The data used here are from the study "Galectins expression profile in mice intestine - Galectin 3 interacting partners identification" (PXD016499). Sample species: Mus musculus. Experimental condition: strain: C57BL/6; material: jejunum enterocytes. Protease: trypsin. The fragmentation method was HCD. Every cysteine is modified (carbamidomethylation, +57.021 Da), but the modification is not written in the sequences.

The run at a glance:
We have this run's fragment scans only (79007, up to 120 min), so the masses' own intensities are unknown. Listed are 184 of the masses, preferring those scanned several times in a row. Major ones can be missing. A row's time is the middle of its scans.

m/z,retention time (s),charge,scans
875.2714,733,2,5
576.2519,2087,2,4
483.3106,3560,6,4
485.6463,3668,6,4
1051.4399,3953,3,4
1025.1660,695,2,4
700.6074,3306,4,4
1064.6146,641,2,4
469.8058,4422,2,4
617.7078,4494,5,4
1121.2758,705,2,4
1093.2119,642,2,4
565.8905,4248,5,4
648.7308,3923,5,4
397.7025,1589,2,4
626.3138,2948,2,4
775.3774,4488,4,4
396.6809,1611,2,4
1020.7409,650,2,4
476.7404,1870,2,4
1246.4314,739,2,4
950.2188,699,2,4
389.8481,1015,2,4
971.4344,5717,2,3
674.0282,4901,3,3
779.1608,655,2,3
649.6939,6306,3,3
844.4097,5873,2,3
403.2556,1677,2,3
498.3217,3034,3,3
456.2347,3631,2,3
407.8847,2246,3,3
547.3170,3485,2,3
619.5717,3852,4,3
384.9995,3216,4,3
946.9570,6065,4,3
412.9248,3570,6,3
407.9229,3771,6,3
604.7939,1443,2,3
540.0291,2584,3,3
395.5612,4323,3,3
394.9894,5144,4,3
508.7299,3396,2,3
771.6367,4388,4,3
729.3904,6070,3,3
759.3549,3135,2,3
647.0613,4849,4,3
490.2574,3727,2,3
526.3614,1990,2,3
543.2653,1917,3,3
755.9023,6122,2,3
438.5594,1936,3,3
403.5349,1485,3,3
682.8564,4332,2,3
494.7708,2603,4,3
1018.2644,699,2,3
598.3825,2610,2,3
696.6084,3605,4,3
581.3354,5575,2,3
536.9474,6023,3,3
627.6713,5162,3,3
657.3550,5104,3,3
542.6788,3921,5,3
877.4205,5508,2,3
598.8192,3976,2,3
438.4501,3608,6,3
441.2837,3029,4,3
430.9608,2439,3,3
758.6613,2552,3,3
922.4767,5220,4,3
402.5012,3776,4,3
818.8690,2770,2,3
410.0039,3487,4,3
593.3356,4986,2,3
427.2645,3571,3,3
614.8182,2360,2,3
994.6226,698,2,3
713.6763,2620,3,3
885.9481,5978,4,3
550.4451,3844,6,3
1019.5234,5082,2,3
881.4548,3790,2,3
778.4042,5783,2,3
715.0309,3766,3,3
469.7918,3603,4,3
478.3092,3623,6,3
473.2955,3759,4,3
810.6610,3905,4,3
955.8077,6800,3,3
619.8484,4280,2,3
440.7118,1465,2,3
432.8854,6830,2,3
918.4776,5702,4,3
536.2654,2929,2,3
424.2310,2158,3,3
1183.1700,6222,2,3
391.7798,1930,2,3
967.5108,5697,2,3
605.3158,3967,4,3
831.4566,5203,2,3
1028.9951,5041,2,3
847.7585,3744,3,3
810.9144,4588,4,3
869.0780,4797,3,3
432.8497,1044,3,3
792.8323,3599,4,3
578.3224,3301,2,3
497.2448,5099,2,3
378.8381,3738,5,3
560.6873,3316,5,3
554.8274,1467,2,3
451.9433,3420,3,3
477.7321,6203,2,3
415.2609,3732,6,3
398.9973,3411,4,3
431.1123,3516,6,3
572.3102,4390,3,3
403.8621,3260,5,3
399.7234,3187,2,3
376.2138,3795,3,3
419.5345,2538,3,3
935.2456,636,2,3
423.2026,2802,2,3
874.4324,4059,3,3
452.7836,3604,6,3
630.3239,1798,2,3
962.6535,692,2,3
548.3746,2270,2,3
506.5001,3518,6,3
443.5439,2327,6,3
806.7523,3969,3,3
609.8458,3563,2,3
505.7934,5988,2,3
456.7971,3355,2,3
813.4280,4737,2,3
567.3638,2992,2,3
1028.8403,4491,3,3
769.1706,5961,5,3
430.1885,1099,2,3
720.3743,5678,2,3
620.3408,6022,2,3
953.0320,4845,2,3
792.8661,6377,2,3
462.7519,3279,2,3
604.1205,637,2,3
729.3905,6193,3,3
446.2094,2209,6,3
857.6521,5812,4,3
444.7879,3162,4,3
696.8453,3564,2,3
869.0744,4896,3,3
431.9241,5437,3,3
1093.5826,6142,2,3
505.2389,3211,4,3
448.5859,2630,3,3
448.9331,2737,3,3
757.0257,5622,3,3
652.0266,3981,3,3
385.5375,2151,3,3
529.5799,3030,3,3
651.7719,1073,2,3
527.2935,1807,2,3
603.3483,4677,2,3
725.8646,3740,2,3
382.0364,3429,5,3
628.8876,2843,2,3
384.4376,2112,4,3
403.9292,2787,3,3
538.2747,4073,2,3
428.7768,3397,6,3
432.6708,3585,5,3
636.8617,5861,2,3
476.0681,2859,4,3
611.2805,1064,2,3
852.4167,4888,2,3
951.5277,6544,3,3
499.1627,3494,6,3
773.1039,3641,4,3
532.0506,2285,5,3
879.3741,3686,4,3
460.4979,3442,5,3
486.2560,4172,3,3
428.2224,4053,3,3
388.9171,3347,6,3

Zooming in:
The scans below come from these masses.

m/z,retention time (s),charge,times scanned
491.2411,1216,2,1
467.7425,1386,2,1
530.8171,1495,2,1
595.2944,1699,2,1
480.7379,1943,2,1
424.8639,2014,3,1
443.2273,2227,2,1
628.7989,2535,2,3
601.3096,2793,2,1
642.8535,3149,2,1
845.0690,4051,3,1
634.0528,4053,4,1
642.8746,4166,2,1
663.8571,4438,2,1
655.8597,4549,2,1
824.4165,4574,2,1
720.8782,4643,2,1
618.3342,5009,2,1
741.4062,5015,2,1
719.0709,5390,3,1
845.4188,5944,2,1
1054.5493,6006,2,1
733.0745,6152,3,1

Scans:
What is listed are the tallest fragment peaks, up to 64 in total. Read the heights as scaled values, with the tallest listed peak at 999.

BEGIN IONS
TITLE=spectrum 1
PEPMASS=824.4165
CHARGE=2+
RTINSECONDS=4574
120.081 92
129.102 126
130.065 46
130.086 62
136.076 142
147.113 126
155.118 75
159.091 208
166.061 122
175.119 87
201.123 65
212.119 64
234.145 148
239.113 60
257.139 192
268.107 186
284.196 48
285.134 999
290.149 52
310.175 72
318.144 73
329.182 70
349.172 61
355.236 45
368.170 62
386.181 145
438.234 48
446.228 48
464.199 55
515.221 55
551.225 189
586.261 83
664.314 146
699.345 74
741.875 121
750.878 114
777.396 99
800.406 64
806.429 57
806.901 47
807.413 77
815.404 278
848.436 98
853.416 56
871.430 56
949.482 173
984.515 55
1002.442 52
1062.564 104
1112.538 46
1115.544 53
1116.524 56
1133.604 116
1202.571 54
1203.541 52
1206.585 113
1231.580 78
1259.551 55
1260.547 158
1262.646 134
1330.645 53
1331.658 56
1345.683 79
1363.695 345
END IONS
Fragment matches:
147.113  y1+ +K
234.145  y2+ +S
349.172  y3+ +D
464.199  y4+ +D
551.225  y5+ +S
664.314  y6+ +L
777.396  y7+ +L
848.436  y8+ +A
949.482  y9+ +T
1062.564  y10+ +L
1133.604  y11+ +A
1262.646  y12+ +E
1363.695  y13+ +T
750.878  y14++ +H
285.134  b2+ +FH
386.181  b3+ +T
515.221  b4+ +E
586.261  b5+ +A
699.345  b6+ +L
871.430  b8+ +TA
984.515  b9+ +L
129.102  y1-H2O+
130.086  y1-NH3+
1345.683  y13-H2O+
741.875  y14-H2O++
368.170  b3-H2O+
853.416  b8-H2O+
257.139  a2+
815.404  prec-H2O++
201.123  internal LS
239.113  internal HT
120.081  imm. F
Interpretation: FHTEALTALLSDDSK
Est. probability: 99%

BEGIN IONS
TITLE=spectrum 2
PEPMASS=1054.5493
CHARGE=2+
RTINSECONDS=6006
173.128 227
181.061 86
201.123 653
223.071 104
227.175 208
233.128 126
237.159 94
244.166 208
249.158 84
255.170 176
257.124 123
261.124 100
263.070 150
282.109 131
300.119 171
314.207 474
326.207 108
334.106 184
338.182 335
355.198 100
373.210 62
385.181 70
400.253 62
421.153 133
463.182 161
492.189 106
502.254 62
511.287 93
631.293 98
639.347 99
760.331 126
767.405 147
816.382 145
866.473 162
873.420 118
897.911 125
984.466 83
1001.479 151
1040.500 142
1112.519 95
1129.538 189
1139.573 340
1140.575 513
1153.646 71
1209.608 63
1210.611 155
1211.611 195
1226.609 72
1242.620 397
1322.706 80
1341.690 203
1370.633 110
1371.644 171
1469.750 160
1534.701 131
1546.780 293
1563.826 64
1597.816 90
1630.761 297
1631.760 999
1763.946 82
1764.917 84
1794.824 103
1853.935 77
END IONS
Fragment matches:
244.166  y2+ +PK
373.210  y3+ +E
502.254  y4+ +E
631.293  y5+ +E
760.331  y6+ +E
873.420  y7+ +L
1001.479  y8+ +Q
1129.538  y9+ +Q
1242.620  y10+ +L
1341.690  y11+ +V
1469.750  y12+ +Q
1597.816  y13+ +Q
1853.935  y16+ +AGQ
255.170  b2+ +(+42.01)-LV
326.207  b3+ +A
511.287  b5+ +GQ
639.347  b6+ +Q
767.405  b7+ +Q
866.473  b8+ +V
355.198  y3-H2O+
1112.519  y9-NH3+
237.159  b2-H2O+
227.175  a2+
257.124  internal AGQ
385.181  internal QQQ
Interpretation: (+42.01)-LVAGQQQVLQQLEEEEPK
Est. probability: 85%
Not ruled out: none of these, probability 15%

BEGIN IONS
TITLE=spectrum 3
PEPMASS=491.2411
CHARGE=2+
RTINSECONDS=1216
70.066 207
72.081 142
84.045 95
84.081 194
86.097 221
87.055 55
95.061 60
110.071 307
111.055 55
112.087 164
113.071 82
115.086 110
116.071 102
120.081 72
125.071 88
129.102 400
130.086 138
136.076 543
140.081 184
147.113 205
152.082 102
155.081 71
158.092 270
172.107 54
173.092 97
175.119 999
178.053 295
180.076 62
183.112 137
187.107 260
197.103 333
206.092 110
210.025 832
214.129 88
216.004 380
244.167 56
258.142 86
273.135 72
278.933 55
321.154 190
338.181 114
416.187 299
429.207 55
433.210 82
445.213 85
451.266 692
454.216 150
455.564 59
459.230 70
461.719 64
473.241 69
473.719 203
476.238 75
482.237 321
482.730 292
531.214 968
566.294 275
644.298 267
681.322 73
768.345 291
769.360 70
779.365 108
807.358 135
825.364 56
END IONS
Fragment matches:
175.119  y1+ +R
338.181  y2+ +Y
451.266  y3+ +I
566.294  y4+ +D
681.322  y5+ +D
768.345  y6+ +S
214.129  b2+ +GR
416.187  b4+ +SD
531.214  b5+ +D
644.298  b6+ +I
807.358  b7+ +Y
158.092  y1-NH3+
321.154  y2-NH3+
454.216  y7-NH3++
197.103  b2-NH3+
779.365  a7+
482.237  prec-H2O++
482.730  prec-NH3++
86.097  imm. L/I
112.087  imm. R-NH3
136.076  imm. Y
Interpretation: GRSDDIYR
Est. probability: 99%

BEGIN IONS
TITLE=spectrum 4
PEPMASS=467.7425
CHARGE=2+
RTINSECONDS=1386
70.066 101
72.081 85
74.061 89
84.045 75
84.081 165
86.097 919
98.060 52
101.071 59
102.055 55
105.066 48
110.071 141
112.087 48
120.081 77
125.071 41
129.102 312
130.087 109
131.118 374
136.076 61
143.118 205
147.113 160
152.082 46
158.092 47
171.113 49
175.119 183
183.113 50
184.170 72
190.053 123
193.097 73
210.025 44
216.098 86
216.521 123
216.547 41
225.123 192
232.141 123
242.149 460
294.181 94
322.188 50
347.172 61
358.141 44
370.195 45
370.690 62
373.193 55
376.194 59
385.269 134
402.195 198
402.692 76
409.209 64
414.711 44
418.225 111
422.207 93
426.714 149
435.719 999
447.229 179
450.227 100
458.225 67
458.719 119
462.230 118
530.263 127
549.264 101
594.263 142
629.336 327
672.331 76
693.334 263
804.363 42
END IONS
Fragment matches:
175.119  y1+ +R
376.194  y3+ +NS
447.229  y4+ +A
594.263  y5+ +M(+15.99)
693.334  y6+ +V
347.172  y6++
242.149  b2+ +LQ
158.092  y1-NH3+
530.263  y5-CH4SO+
629.336  y6-CH4SO+
804.363  y7-NH3+
402.195  y7-H2O++
402.692  y7-NH3++
225.123  b2-NH3+
72.081  imm. V
84.045  imm. Q-NH3
86.097  imm. L/I
101.071  imm. Q
112.087  imm. R-NH3
Interpretation: LQVM(+15.99)ANSR
Est. probability: 99%

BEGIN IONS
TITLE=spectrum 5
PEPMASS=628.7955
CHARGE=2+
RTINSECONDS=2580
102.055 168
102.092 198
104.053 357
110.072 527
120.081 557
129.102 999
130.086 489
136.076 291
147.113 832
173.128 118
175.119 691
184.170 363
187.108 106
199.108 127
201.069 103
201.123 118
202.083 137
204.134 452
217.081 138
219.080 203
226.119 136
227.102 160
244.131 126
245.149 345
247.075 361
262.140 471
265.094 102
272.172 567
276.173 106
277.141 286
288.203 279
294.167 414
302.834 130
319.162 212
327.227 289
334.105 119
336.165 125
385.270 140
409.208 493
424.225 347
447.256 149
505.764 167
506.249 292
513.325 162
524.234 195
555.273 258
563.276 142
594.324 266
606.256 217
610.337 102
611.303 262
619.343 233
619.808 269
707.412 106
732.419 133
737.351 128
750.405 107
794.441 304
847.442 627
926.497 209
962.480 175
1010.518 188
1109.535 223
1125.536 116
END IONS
Fragment matches:
147.113  y1+ +K
204.134  y2+ +G
319.162  y3+ +D
447.256  y4+ +K
594.324  y5+ +F
707.412  y6+ +L
794.441  y7+ +S
1010.518  y9+ +SE
505.764  y9++
1125.536  y10+ +D
563.276  y10++
247.075  b2+ +MD
334.105  b3+ +S
129.102  y1-H2O+
130.086  y1-NH3+
187.108  y2-NH3+
219.080  a2+
102.055  imm. E
104.053  imm. M
120.081  imm. F
Interpretation: MDSESLFKDGK
Est. probability: 99%
Likely interfering peptide: HRPDLIDFDK (2+, m/z 628.33): y2+ 262.140, b2+ 294.167, y3+ 409.208, b4+ 506.249, y4+ 524.234, b6+ 732.419, y6+ 750.405, b7+ 847.442, y8+ 962.480, b9+ 1109.535

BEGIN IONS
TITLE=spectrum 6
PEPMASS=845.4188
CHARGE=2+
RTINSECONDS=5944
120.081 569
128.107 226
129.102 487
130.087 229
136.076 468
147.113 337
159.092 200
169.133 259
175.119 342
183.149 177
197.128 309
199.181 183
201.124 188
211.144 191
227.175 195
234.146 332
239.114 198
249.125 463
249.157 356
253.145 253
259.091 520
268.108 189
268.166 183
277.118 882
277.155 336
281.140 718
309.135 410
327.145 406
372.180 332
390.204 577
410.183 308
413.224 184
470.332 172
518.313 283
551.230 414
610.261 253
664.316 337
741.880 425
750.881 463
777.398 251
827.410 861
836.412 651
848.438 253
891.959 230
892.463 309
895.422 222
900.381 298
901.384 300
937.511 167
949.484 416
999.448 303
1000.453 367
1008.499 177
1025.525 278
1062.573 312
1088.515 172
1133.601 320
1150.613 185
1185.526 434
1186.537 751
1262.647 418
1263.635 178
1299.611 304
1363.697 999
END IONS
Compared with scan 1, the neutral mass is about 42.00 Da heavier. Shared peaks include scan 1's y7+, y8+, y9+, y10+, y11+, y12+, y13+ and y14++. Moved by the same mass: scan 1's b2+ to 327.145.
Fragment matches:
147.113  y1+ +K
234.146  y2+ +S
551.230  y5+ +SDD
664.316  y6+ +L
777.398  y7+ +L
848.438  y8+ +A
949.484  y9+ +T
1062.573  y10+ +L
1133.601  y11+ +A
1262.647  y12+ +E
1363.697  y13+ +T
750.881  y14++ +H
327.145  b2+ +(+42.01)-FH
129.102  y1-H2O+
130.087  y1-NH3+
741.880  y14-H2O++
309.135  b2-H2O+
410.183  b3-H2O+
610.261  b5-H2O+
895.422  b8-H2O+
836.412  prec-H2O++
120.081  imm. F
Interpretation: (+42.01)-FHTEALTALLSDDSK
Est. probability: 85%
Not ruled out: none of these, probability 15%

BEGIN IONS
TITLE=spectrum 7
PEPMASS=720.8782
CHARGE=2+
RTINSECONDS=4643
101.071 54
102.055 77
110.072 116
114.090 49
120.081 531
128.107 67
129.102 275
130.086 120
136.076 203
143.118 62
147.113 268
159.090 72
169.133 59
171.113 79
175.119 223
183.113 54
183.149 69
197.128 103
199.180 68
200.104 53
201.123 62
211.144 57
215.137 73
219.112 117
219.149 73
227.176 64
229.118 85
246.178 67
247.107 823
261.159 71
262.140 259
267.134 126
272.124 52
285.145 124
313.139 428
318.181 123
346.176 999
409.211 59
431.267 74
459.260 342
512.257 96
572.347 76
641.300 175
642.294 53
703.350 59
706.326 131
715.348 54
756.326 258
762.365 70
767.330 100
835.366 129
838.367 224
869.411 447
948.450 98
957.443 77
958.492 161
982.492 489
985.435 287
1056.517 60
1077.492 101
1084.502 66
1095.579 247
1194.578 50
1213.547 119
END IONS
Fragment matches:
175.119  y1+ +R
512.257  y4+ +AHE
641.300  y5+ +E
756.326  y6+ +D
869.411  y7+ +L
982.492  y8+ +I
1095.579  y9+ +I
247.107  b2+ +(+26.02)-YG
346.176  b3+ +V
459.260  b4+ +I
572.347  b5+ +I
219.112  a2+
318.181  a3+
431.267  a4+
199.180  internal II-CO
201.123  internal LD-CO
227.176  internal II
229.118  internal LD
102.055  imm. E
110.072  imm. H
136.076  imm. Y
Interpretation: (+26.02)-YGVIILDEAHER
Est. probability: 85%
Not ruled out: none of these, probability 15%

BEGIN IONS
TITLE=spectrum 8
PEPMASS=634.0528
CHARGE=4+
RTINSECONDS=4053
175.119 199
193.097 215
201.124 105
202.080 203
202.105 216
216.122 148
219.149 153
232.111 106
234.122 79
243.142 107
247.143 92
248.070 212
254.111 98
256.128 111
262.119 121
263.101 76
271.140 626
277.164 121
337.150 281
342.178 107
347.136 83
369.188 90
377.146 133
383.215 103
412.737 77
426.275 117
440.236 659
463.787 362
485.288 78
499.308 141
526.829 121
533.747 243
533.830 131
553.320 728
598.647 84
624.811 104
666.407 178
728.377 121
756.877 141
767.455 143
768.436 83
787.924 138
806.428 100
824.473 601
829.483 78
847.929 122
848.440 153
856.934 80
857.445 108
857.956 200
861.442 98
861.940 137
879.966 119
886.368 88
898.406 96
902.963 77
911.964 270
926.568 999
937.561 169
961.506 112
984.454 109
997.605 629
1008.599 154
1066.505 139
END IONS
Fragment matches:
175.119  y1+ +R
383.215  y3+ +HA
440.236  y4+ +G
553.320  y5+ +I
277.164  y5++
666.407  y6+ +I
767.455  y7+ +T
824.473  y8+ +G
412.737  y8++
937.561  y9+ +I
1008.599  y10+ +A
787.924  y16++
861.442  y17++ +M(+15.99)
911.964  y18++ +T
961.506  y19++ +V
202.080  b3+ +SGG
879.966  y18-CH4SO++
902.963  y18-H2O++
347.136  b4-H2O+
861.940  y17++ isotope
Interpretation: SGGYSCVTM(+15.99)GGDHSLAIGTIIGHAR
Est. probability: 99%

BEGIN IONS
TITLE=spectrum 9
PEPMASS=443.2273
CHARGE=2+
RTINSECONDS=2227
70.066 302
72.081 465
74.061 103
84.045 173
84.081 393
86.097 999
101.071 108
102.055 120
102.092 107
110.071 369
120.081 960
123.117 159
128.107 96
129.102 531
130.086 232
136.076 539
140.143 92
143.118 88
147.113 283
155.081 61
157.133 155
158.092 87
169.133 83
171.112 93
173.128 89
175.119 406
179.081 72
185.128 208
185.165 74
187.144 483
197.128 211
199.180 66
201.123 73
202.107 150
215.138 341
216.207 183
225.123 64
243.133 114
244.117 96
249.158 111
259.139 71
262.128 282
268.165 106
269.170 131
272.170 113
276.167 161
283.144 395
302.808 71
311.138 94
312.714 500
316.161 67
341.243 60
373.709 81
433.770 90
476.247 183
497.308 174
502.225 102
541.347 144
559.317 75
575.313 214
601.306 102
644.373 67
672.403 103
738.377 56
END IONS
Fragment matches:
175.119  y1+ +R
276.167  y2+ +T
476.247  y4+ +AE
575.313  y5+ +V
738.377  y6+ +Y
311.138  b2+ +FY
158.092  y1-NH3+
259.139  y2-NH3+
283.144  a2+
72.081  imm. V
74.061  imm. T
84.045  imm. E-H2O
102.055  imm. E
120.081  imm. F
136.076  imm. Y
Interpretation: FYVAETR
Est. probability: 98%

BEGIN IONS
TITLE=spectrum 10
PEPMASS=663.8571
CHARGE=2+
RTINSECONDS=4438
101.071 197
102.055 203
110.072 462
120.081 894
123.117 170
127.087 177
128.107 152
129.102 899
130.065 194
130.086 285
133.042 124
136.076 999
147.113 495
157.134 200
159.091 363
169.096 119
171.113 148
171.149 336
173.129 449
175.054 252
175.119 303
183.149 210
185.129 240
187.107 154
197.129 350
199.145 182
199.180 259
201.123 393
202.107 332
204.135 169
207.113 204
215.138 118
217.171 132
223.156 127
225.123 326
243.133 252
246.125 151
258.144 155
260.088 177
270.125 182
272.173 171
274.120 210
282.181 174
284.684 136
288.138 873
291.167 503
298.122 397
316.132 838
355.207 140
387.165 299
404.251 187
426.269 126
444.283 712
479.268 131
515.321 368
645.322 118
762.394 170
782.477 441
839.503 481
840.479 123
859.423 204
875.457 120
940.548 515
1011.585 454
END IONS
Fragment matches:
147.113  y1+ +K
444.283  y4+ +PTV
515.321  y5+ +A
782.477  y8+ +PGI
839.503  y9+ +G
940.548  y10+ +T
1011.585  y11+ +A
316.132  b2+ +(+42.01)-CL
129.102  y1-H2O+
130.086  y1-NH3+
426.269  y4-H2O+
298.122  b2-H2O+
175.054  a1+
288.138  a2+
282.181  internal IAP
133.042  imm. C(cam)
Interpretation: (+42.01)-CLATGPGIAPTVK
Est. probability: 80%
Not ruled out: none of these, probability 20%

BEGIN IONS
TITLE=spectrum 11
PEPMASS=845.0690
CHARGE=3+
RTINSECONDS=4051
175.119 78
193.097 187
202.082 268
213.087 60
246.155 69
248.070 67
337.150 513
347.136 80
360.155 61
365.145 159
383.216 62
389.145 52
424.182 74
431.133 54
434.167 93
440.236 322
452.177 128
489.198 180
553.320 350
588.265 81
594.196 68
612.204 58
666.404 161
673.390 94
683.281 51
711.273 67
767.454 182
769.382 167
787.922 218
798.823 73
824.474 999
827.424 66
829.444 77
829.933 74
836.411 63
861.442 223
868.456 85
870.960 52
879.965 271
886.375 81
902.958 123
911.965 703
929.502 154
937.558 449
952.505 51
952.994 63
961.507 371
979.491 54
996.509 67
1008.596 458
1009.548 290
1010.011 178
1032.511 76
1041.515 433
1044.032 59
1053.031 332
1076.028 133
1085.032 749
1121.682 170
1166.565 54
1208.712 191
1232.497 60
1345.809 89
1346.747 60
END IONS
Same neutral mass as scan 8, at another charge and at about the same time. Recurring here: scan 8's y7+, y8+, y9+, y10+, y16++, y17++, y18++ and y19++.
Fragment matches:
175.119  y1+ +R
246.155  y2+ +A
383.216  y3+ +H
440.236  y4+ +G
553.320  y5+ +I
666.404  y6+ +I
767.454  y7+ +T
824.474  y8+ +G
937.558  y9+ +I
1008.596  y10+ +A
1121.682  y11+ +L
1208.712  y12+ +S
673.390  y13++ +H
787.922  y16++ +GGD
861.442  y17++ +M(+15.99)
911.965  y18++ +T
961.507  y19++ +V
1041.515  y20++ +C
1085.032  y21++ +S
1166.565  y22++ +Y
202.082  b3+ +SGG
365.145  b4+ +Y
452.177  b5+ +S
612.204  b6+ +C
711.273  b7+ +V
798.823  b16++
829.444  y17-CH4SO++
879.965  y18-CH4SO++
902.958  y18-H2O++
929.502  y19-CH4SO++
952.994  y19-NH3++
1032.511  y20-H2O++
1053.031  y21-CH4SO++
1076.028  y21-H2O++
347.136  b4-H2O+
434.167  b5-H2O+
594.196  b6-H2O+
337.150  a4+
424.182  a5+
683.281  a7+
248.070  internal SC
Interpretation: SGGYSCVTM(+15.99)GGDHSLAIGTIIGHAR
Est. probability: 99%

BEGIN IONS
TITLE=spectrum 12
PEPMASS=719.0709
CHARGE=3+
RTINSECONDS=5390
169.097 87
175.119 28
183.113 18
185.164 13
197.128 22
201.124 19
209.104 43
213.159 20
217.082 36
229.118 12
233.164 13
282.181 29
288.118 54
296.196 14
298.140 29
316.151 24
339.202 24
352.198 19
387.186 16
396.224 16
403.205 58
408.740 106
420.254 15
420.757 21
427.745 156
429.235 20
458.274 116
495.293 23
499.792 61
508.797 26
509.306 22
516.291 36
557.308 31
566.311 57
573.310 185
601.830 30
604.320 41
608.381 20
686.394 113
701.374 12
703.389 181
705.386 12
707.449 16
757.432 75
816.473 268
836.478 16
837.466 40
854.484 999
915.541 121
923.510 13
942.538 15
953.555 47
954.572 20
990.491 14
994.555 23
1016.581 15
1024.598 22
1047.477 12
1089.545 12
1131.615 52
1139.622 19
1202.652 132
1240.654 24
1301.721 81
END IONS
Fragment matches:
175.119  y1+ +R
403.205  y4+ +GNG
516.291  y5+ +L
573.310  y6+ +G
686.394  y7+ +L
757.432  y8+ +A
854.484  y9+ +P
427.745  y9++
953.555  y10+ +V
1024.598  y11+ +A
1139.622  y12+ +D
1240.654  y13+ +T
209.104  b2+ +AH
604.320  b6+
703.389  b7+ +V
352.198  b7++
816.473  b8+ +L
408.740  b8++
915.541  b9+ +V
458.274  b9++
1016.581  b10+ +T
508.797  b10++
1131.615  b11+ +D
566.311  b11++
1202.652  b12+ +A
601.830  b12++
1301.721  b13+ +V
499.792  b10-H2O++
557.308  b11-H2O++
169.097  internal PA
183.113  internal VT-H2O
185.164  internal LV-CO
197.128  internal VP
201.124  internal VT
213.159  internal LV
217.082  internal TD
282.181  internal PAL
288.118  internal TDA
298.140  internal VTD-H2O
316.151  internal VTD
339.202  internal AVPA
387.186  internal VTDA
396.224  internal PQGL
429.235  internal LVTD
495.293  internal PQGLV
509.306  internal PALGLG
608.381  internal PQGLVL
Interpretation: AHPQGLVLVTDAVPALGLGNGR
Est. probability: 99%

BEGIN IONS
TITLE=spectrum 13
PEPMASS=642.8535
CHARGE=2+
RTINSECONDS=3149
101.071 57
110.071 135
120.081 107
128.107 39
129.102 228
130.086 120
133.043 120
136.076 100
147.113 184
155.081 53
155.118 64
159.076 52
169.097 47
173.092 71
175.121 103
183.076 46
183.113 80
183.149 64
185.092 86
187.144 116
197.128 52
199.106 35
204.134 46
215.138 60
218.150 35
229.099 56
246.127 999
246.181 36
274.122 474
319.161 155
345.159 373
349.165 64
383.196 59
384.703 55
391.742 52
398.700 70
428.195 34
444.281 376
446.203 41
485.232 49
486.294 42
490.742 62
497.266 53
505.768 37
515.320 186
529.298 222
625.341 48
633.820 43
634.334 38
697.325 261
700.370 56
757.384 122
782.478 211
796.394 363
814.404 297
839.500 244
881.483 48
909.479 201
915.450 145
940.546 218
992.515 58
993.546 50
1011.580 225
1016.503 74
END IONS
Fragment matches:
147.113  y1+ +K
246.181  y2+ +V
444.281  y4+ +PT
515.320  y5+ +A
782.478  y8+ +PGI
391.742  y8++
839.500  y9+ +G
940.546  y10+ +T
1011.580  y11+ +A
274.122  b2+ +CL
345.159  b3+ +A
446.203  b4+ +T
129.102  y1-H2O+
130.086  y1-NH3+
428.195  b4-H2O+
133.043  a1+
246.127  a2+
634.334  prec-NH3++
155.081  internal GP
159.076  internal TG
169.097  internal AP
173.092  internal AT
199.106  internal PT
Interpretation: CLATGPGIAPTVK
Est. probability: 99%

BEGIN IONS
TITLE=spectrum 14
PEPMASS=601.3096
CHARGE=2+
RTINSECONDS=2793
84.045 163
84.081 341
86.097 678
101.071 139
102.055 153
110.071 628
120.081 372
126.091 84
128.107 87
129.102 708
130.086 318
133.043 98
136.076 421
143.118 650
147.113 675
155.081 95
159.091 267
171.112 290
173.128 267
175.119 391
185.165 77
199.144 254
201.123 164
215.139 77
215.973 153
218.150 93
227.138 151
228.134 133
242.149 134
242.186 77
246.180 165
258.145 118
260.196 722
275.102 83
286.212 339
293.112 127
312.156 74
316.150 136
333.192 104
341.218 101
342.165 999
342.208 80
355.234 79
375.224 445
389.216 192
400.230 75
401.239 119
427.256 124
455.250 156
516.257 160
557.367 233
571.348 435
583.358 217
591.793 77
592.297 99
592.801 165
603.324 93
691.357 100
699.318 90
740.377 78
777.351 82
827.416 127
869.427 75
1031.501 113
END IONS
Fragment matches:
147.113  y1+ +K
333.192  y2+ +W
603.324  y5+ +GNV
740.377  y6+ +H
827.416  y7+ +S
1031.501  y9+ +GF
516.257  y9++
171.112  b2+ +GI
228.134  b3+ +G
869.427  b9+
129.102  y1-H2O+
130.086  y1-NH3+
143.118  a2+
592.297  prec-H2O++
592.801  prec-NH3++
84.081  imm. K-NH3
86.097  imm. L/I
110.071  imm. H
120.081  imm. F
159.091  imm. W
Interpretation: GIGFSHGNVWK
Est. probability: 99%

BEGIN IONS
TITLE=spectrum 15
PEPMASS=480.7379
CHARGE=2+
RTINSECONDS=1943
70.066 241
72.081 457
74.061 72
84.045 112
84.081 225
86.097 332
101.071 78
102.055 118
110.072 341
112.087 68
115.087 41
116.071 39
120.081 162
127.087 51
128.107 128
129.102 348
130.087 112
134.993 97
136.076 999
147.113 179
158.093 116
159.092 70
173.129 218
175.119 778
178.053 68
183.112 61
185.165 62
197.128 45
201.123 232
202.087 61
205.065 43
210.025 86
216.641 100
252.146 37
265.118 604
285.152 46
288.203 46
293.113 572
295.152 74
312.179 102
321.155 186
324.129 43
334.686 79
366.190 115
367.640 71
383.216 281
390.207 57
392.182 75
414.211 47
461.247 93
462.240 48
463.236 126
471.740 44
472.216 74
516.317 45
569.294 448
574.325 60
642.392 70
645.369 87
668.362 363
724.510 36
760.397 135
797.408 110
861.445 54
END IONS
Fragment matches:
175.119  y1+ +R
312.179  y2+ +H
383.216  y3+ +A
569.294  y4+ +W
285.152  y4++
668.362  y5+ +V
334.686  y5++
797.408  y6+ +E
293.113  b2+ +YE
392.182  b3+ +V
158.093  y1-NH3+
295.152  y2-NH3+
366.190  y3-NH3+
265.118  a2+
72.081  imm. V
84.045  imm. E-H2O
102.055  imm. E
110.072  imm. H
112.087  imm. R-NH3
136.076  imm. Y
159.092  imm. W
Interpretation: YEVWAHR
Est. probability: 99%
Likely interfering peptide: VTDALNATR (2+, m/z 480.76): b2+ 201.123, y4+ 461.247, y6+ 645.369, y7+ 760.397, y8+ 861.445

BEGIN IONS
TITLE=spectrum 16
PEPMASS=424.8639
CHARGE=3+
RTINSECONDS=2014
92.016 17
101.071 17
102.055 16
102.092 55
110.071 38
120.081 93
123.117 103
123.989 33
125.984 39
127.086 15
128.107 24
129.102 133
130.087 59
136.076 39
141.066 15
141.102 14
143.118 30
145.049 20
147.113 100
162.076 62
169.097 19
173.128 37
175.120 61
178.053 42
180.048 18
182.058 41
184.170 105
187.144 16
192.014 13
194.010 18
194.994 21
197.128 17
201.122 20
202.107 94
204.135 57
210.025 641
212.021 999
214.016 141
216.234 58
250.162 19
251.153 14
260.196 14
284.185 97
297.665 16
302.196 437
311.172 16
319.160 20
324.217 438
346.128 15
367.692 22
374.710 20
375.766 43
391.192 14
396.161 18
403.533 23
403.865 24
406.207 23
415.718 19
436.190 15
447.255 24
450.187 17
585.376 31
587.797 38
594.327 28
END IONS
Against scan 5, the neutral mass is about 15.99 Da heavier. Shared peaks include scan 5's y1+, y2+, y3+, y4+ and y5+.
Fragment matches:
147.113  y1+ +K
204.135  y2+ +G
319.160  y3+ +D
447.255  y4+ +K
594.327  y5+ +F
297.665  y5++
129.102  y1-H2O+
130.087  y1-NH3+
403.533  prec-CH4SO+++
102.055  imm. E
120.081  imm. F
403.865  prec-CH4SO+++ isotope
Interpretation: M(+15.99)DSESLFKDGK
Est. probability: 90%

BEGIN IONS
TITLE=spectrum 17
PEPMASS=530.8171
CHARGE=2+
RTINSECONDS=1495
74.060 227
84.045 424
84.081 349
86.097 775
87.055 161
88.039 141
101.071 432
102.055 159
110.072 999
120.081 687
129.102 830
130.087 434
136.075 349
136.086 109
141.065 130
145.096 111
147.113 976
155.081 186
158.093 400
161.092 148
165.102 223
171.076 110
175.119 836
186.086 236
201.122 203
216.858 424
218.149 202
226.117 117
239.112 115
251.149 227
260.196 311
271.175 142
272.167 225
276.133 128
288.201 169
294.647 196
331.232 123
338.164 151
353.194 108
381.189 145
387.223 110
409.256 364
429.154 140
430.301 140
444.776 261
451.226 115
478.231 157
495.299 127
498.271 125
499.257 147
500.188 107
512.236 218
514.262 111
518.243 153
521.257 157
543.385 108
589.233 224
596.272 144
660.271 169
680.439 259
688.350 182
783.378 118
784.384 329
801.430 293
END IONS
Fragment matches:
147.113  y1+ +K
260.196  y2+ +L
430.301  y4+ +GL
543.385  y5+ +L
680.439  y6+ +H
409.256  y7++ +H
444.776  y8++ +A
495.299  y9++ +T
381.189  b4+
518.243  b5+ +H
688.350  b7+ +LG
801.430  b8+ +L
129.102  y1-H2O+
130.087  y1-NH3+
155.081  b2-H2O+
226.117  b3-H2O+
145.096  a2+
353.194  a4+
74.060  imm. T
84.081  imm. K-NH3
86.097  imm. L/I
110.072  imm. H
Interpretation: ATAHHLGLLK
Est. probability: 99%

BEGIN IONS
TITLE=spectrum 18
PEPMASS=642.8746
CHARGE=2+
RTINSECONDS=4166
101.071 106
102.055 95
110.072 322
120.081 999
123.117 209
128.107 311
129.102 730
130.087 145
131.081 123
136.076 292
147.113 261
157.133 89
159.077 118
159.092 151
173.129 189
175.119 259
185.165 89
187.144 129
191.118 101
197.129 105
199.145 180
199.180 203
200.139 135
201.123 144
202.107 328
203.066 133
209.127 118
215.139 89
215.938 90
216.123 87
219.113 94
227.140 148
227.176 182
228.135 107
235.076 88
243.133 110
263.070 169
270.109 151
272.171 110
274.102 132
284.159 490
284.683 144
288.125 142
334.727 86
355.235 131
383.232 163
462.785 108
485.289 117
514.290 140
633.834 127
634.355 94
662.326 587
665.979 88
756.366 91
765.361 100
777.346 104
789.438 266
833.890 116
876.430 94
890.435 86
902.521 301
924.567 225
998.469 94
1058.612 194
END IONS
Fragment matches:
147.113  y1+ +K
789.438  y6+
902.521  y7+ +I
1058.612  y9+ +GV
227.140  b2+ +(+42.01)-LA
284.159  b3+ +G
383.232  b4+ +V
129.102  y1-H2O+
130.087  y1-NH3+
209.127  b2-H2O+
128.107  a1+
199.145  a2+
355.235  a4+
228.135  internal AGV
101.071  imm. Q
120.081  imm. F
Interpretation: (+42.01)-LAGVINFQRPK
Est. probability: 80%
Not ruled out: none of these, probability 20%

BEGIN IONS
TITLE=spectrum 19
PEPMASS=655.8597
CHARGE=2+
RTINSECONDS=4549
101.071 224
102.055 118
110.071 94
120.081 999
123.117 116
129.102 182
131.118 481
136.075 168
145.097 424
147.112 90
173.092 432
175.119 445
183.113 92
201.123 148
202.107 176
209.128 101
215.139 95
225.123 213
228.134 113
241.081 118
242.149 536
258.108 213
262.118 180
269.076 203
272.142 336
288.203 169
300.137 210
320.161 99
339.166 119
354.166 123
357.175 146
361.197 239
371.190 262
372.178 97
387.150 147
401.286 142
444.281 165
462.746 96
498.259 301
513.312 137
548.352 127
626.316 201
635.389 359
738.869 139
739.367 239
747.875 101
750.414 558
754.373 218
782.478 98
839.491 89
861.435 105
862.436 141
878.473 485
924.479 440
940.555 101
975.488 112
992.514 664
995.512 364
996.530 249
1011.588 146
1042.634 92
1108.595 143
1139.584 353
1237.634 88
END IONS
Fragment matches:
147.112  y1+ +K
444.281  y4+ +PTV
782.478  y8+
839.491  y9+ +G
940.555  y10+ +T
1011.588  y11+ +A
300.137  b2+ +(+26.02)-CL
129.102  y1-H2O+
272.142  a2+
Interpretation: (+26.02)-CLATGPGIAPTVK
Est. probability: 35%
Not ruled out: none of these, probability 65%

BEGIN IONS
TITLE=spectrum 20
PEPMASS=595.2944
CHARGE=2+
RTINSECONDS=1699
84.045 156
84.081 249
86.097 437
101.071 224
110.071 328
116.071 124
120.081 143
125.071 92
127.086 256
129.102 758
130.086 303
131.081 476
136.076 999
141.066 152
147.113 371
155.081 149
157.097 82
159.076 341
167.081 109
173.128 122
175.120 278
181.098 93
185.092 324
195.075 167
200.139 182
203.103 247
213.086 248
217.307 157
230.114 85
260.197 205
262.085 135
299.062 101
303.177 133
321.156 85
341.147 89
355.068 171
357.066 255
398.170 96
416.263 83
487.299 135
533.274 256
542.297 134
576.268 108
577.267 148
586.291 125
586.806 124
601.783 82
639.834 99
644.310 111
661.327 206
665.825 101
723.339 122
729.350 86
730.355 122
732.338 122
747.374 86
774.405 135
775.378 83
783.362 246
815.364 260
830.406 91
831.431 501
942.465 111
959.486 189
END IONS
Fragment matches:
175.120  y1+ +R
303.177  y2+ +Q
533.274  y4+ +TE
661.327  y5+ +Q
774.405  y6+ +L
831.431  y7+ +G
959.486  y8+ +Q
644.310  y5-NH3+
942.465  y8-NH3+
213.086  b2-H2O+
341.147  b3-H2O+
398.170  b4-H2O+
116.071  a1+
203.103  a2+
586.291  prec-H2O++
84.045  imm. E-H2O
86.097  imm. L/I
101.071  imm. Q
Interpretation: (+42.01)-TSQGLQTEQR
Est. probability: 80%
Not ruled out: none of these, probability 20%

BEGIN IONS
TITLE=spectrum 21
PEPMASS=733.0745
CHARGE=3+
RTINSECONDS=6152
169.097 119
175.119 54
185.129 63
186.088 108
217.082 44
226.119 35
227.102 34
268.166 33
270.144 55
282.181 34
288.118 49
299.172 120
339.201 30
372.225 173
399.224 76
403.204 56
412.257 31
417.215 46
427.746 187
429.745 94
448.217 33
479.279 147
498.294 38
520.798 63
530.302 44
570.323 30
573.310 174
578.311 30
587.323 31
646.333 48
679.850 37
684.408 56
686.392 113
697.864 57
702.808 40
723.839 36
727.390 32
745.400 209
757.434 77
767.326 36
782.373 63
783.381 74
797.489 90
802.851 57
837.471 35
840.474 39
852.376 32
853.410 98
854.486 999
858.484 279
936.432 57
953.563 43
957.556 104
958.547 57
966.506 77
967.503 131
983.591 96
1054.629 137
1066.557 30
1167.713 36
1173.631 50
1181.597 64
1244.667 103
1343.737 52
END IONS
Against scan 12, this peptide measures about 42.01 Da heavier. Shared peaks include scan 12's y1+, y4+, y6+, y7+, y8+, y9+, y9++ and y10+. Moved by the same mass, divided by the ion's charge: scan 12's b6+ to 646.333, b7+ to 745.400, b8+ to 858.484, b8++ to 429.745, b9+ to 957.556.
Fragment matches:
175.119  y1+ +R
403.204  y4+ +GNG
573.310  y6+ +GL
686.392  y7+ +L
757.434  y8+ +A
854.486  y9+ +P
427.746  y9++
953.563  y10+ +V
646.333  b6+
745.400  b7+ +V
858.484  b8+ +L
429.745  b8++
957.556  b9+ +V
479.279  b9++
1173.631  b11+ +TD
587.323  b11++
1244.667  b12+ +A
1343.737  b13+ +V
840.474  b8-H2O+
520.798  b10-H2O++
578.311  b11-H2O++
169.097  internal PA
185.129  internal AL
186.088  internal QG
217.082  internal TD
226.119  internal PQ
268.166  internal AVP
282.181  internal PAL
288.118  internal TDA
299.172  internal QGL
339.201  internal AVPA
Interpretation: (+42.01)-AHPQGLVLVTDAVPALGLGNGR
Est. probability: 65%
Not ruled out: none of these, probability 35%

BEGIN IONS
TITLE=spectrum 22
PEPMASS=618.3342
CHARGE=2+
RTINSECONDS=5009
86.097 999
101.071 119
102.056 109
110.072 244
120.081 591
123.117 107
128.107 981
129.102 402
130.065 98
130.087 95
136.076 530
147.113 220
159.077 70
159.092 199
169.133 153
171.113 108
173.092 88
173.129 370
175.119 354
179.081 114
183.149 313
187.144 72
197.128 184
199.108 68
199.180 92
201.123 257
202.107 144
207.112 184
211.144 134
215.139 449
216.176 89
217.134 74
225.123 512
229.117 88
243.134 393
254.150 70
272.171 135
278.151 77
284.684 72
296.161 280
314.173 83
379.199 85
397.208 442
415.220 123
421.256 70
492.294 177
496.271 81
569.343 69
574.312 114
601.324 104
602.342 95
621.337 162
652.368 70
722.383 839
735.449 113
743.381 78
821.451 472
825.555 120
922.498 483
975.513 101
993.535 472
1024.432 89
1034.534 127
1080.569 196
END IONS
Fragment matches:
175.119  y1+ +R
421.256  y3+ +FV
492.294  y4+ +A
621.337  y5+ +E
722.383  y6+ +T
821.451  y7+ +V
922.498  y8+ +T
993.535  y9+ +A
1080.569  y10+ +S
243.134  b2+ +(+42.01)-LS
314.173  b3+ +A
415.220  b4+ +T
225.123  b2-H2O+
296.161  b3-H2O+
397.208  b4-H2O+
496.271  b5-H2O+
128.107  a1+
215.139  a2+
159.077  internal SA
173.092  internal AT
173.129  internal TV-CO
201.123  internal TV
86.097  imm. L/I
102.056  imm. E
120.081  imm. F
Interpretation: (+42.01)-LSATVTEAFVR
Est. probability: 85%
Not ruled out: none of these, probability 15%

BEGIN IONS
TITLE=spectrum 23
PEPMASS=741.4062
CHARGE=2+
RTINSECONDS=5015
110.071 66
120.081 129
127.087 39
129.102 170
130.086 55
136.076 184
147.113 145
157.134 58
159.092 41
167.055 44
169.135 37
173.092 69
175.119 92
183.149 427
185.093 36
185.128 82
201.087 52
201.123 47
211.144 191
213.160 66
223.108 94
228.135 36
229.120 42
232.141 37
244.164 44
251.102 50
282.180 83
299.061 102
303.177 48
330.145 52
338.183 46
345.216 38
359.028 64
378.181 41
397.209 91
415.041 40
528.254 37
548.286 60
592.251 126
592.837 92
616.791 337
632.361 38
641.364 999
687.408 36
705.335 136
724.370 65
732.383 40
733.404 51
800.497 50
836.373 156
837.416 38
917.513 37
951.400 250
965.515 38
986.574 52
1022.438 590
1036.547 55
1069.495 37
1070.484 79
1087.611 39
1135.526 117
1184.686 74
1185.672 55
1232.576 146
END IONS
Fragment matches:
147.113  y1+ +K
687.408  y6+
800.497  y7+ +L
986.574  y8+ +W
1087.611  y9+ +T
1184.686  y10+ +P
592.837  y10++
641.364  y11++ +P
201.087  b2+ +AE
129.102  y1-H2O+
130.086  y1-NH3+
632.361  y11-H2O++
173.092  a2+
724.370  internal PPTWLE
159.092  imm. W
Interpretation: AEPPTWLELQAVK
Est. probability: 99%
Likely interfering peptide: YSPIADMLCEAGR (2+, m/z 741.84): y1+ 175.119, y2+ 232.141, b2+ 251.102, y3+ 303.177, y5+ 592.251, y6+ 705.335, y7+ 836.373, y8+ 951.400, y9+ 1022.438, y10+ 1135.526, y11+ 1232.576

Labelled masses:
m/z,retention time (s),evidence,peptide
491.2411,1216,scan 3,GRSDDIYR
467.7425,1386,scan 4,LQVM(+15.99)ANSR
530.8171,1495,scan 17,ATAHHLGLLK
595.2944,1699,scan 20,(+42.01)-TSQGLQTEQR (uncertain)
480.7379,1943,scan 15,YEVWAHR
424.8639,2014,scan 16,M(+15.99)DSESLFKDGK
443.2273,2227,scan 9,FYVAETR
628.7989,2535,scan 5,MDSESLFKDGK
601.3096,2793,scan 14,GIGFSHGNVWK
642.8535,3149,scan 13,CLATGPGIAPTVK
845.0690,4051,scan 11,SGGYSCVTM(+15.99)GGDHSLAIGTIIGHAR
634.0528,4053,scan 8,SGGYSCVTM(+15.99)GGDHSLAIGTIIGHAR
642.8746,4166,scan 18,(+42.01)-LAGVINFQRPK (uncertain)
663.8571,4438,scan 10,(+42.01)-CLATGPGIAPTVK (uncertain)
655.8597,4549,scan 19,(+26.02)-CLATGPGIAPTVK (only a guess)
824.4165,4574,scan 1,FHTEALTALLSDDSK
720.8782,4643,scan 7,(+26.02)-YGVIILDEAHER
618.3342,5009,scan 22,(+42.01)-LSATVTEAFVR
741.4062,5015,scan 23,AEPPTWLELQAVK
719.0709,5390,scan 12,AHPQGLVLVTDAVPALGLGNGR
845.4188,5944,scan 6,(+42.01)-FHTEALTALLSDDSK
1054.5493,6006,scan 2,(+42.01)-LVAGQQQVLQQLEEEEPK
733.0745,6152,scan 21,(+42.01)-AHPQGLVLVTDAVPALGLGNGR (uncertain)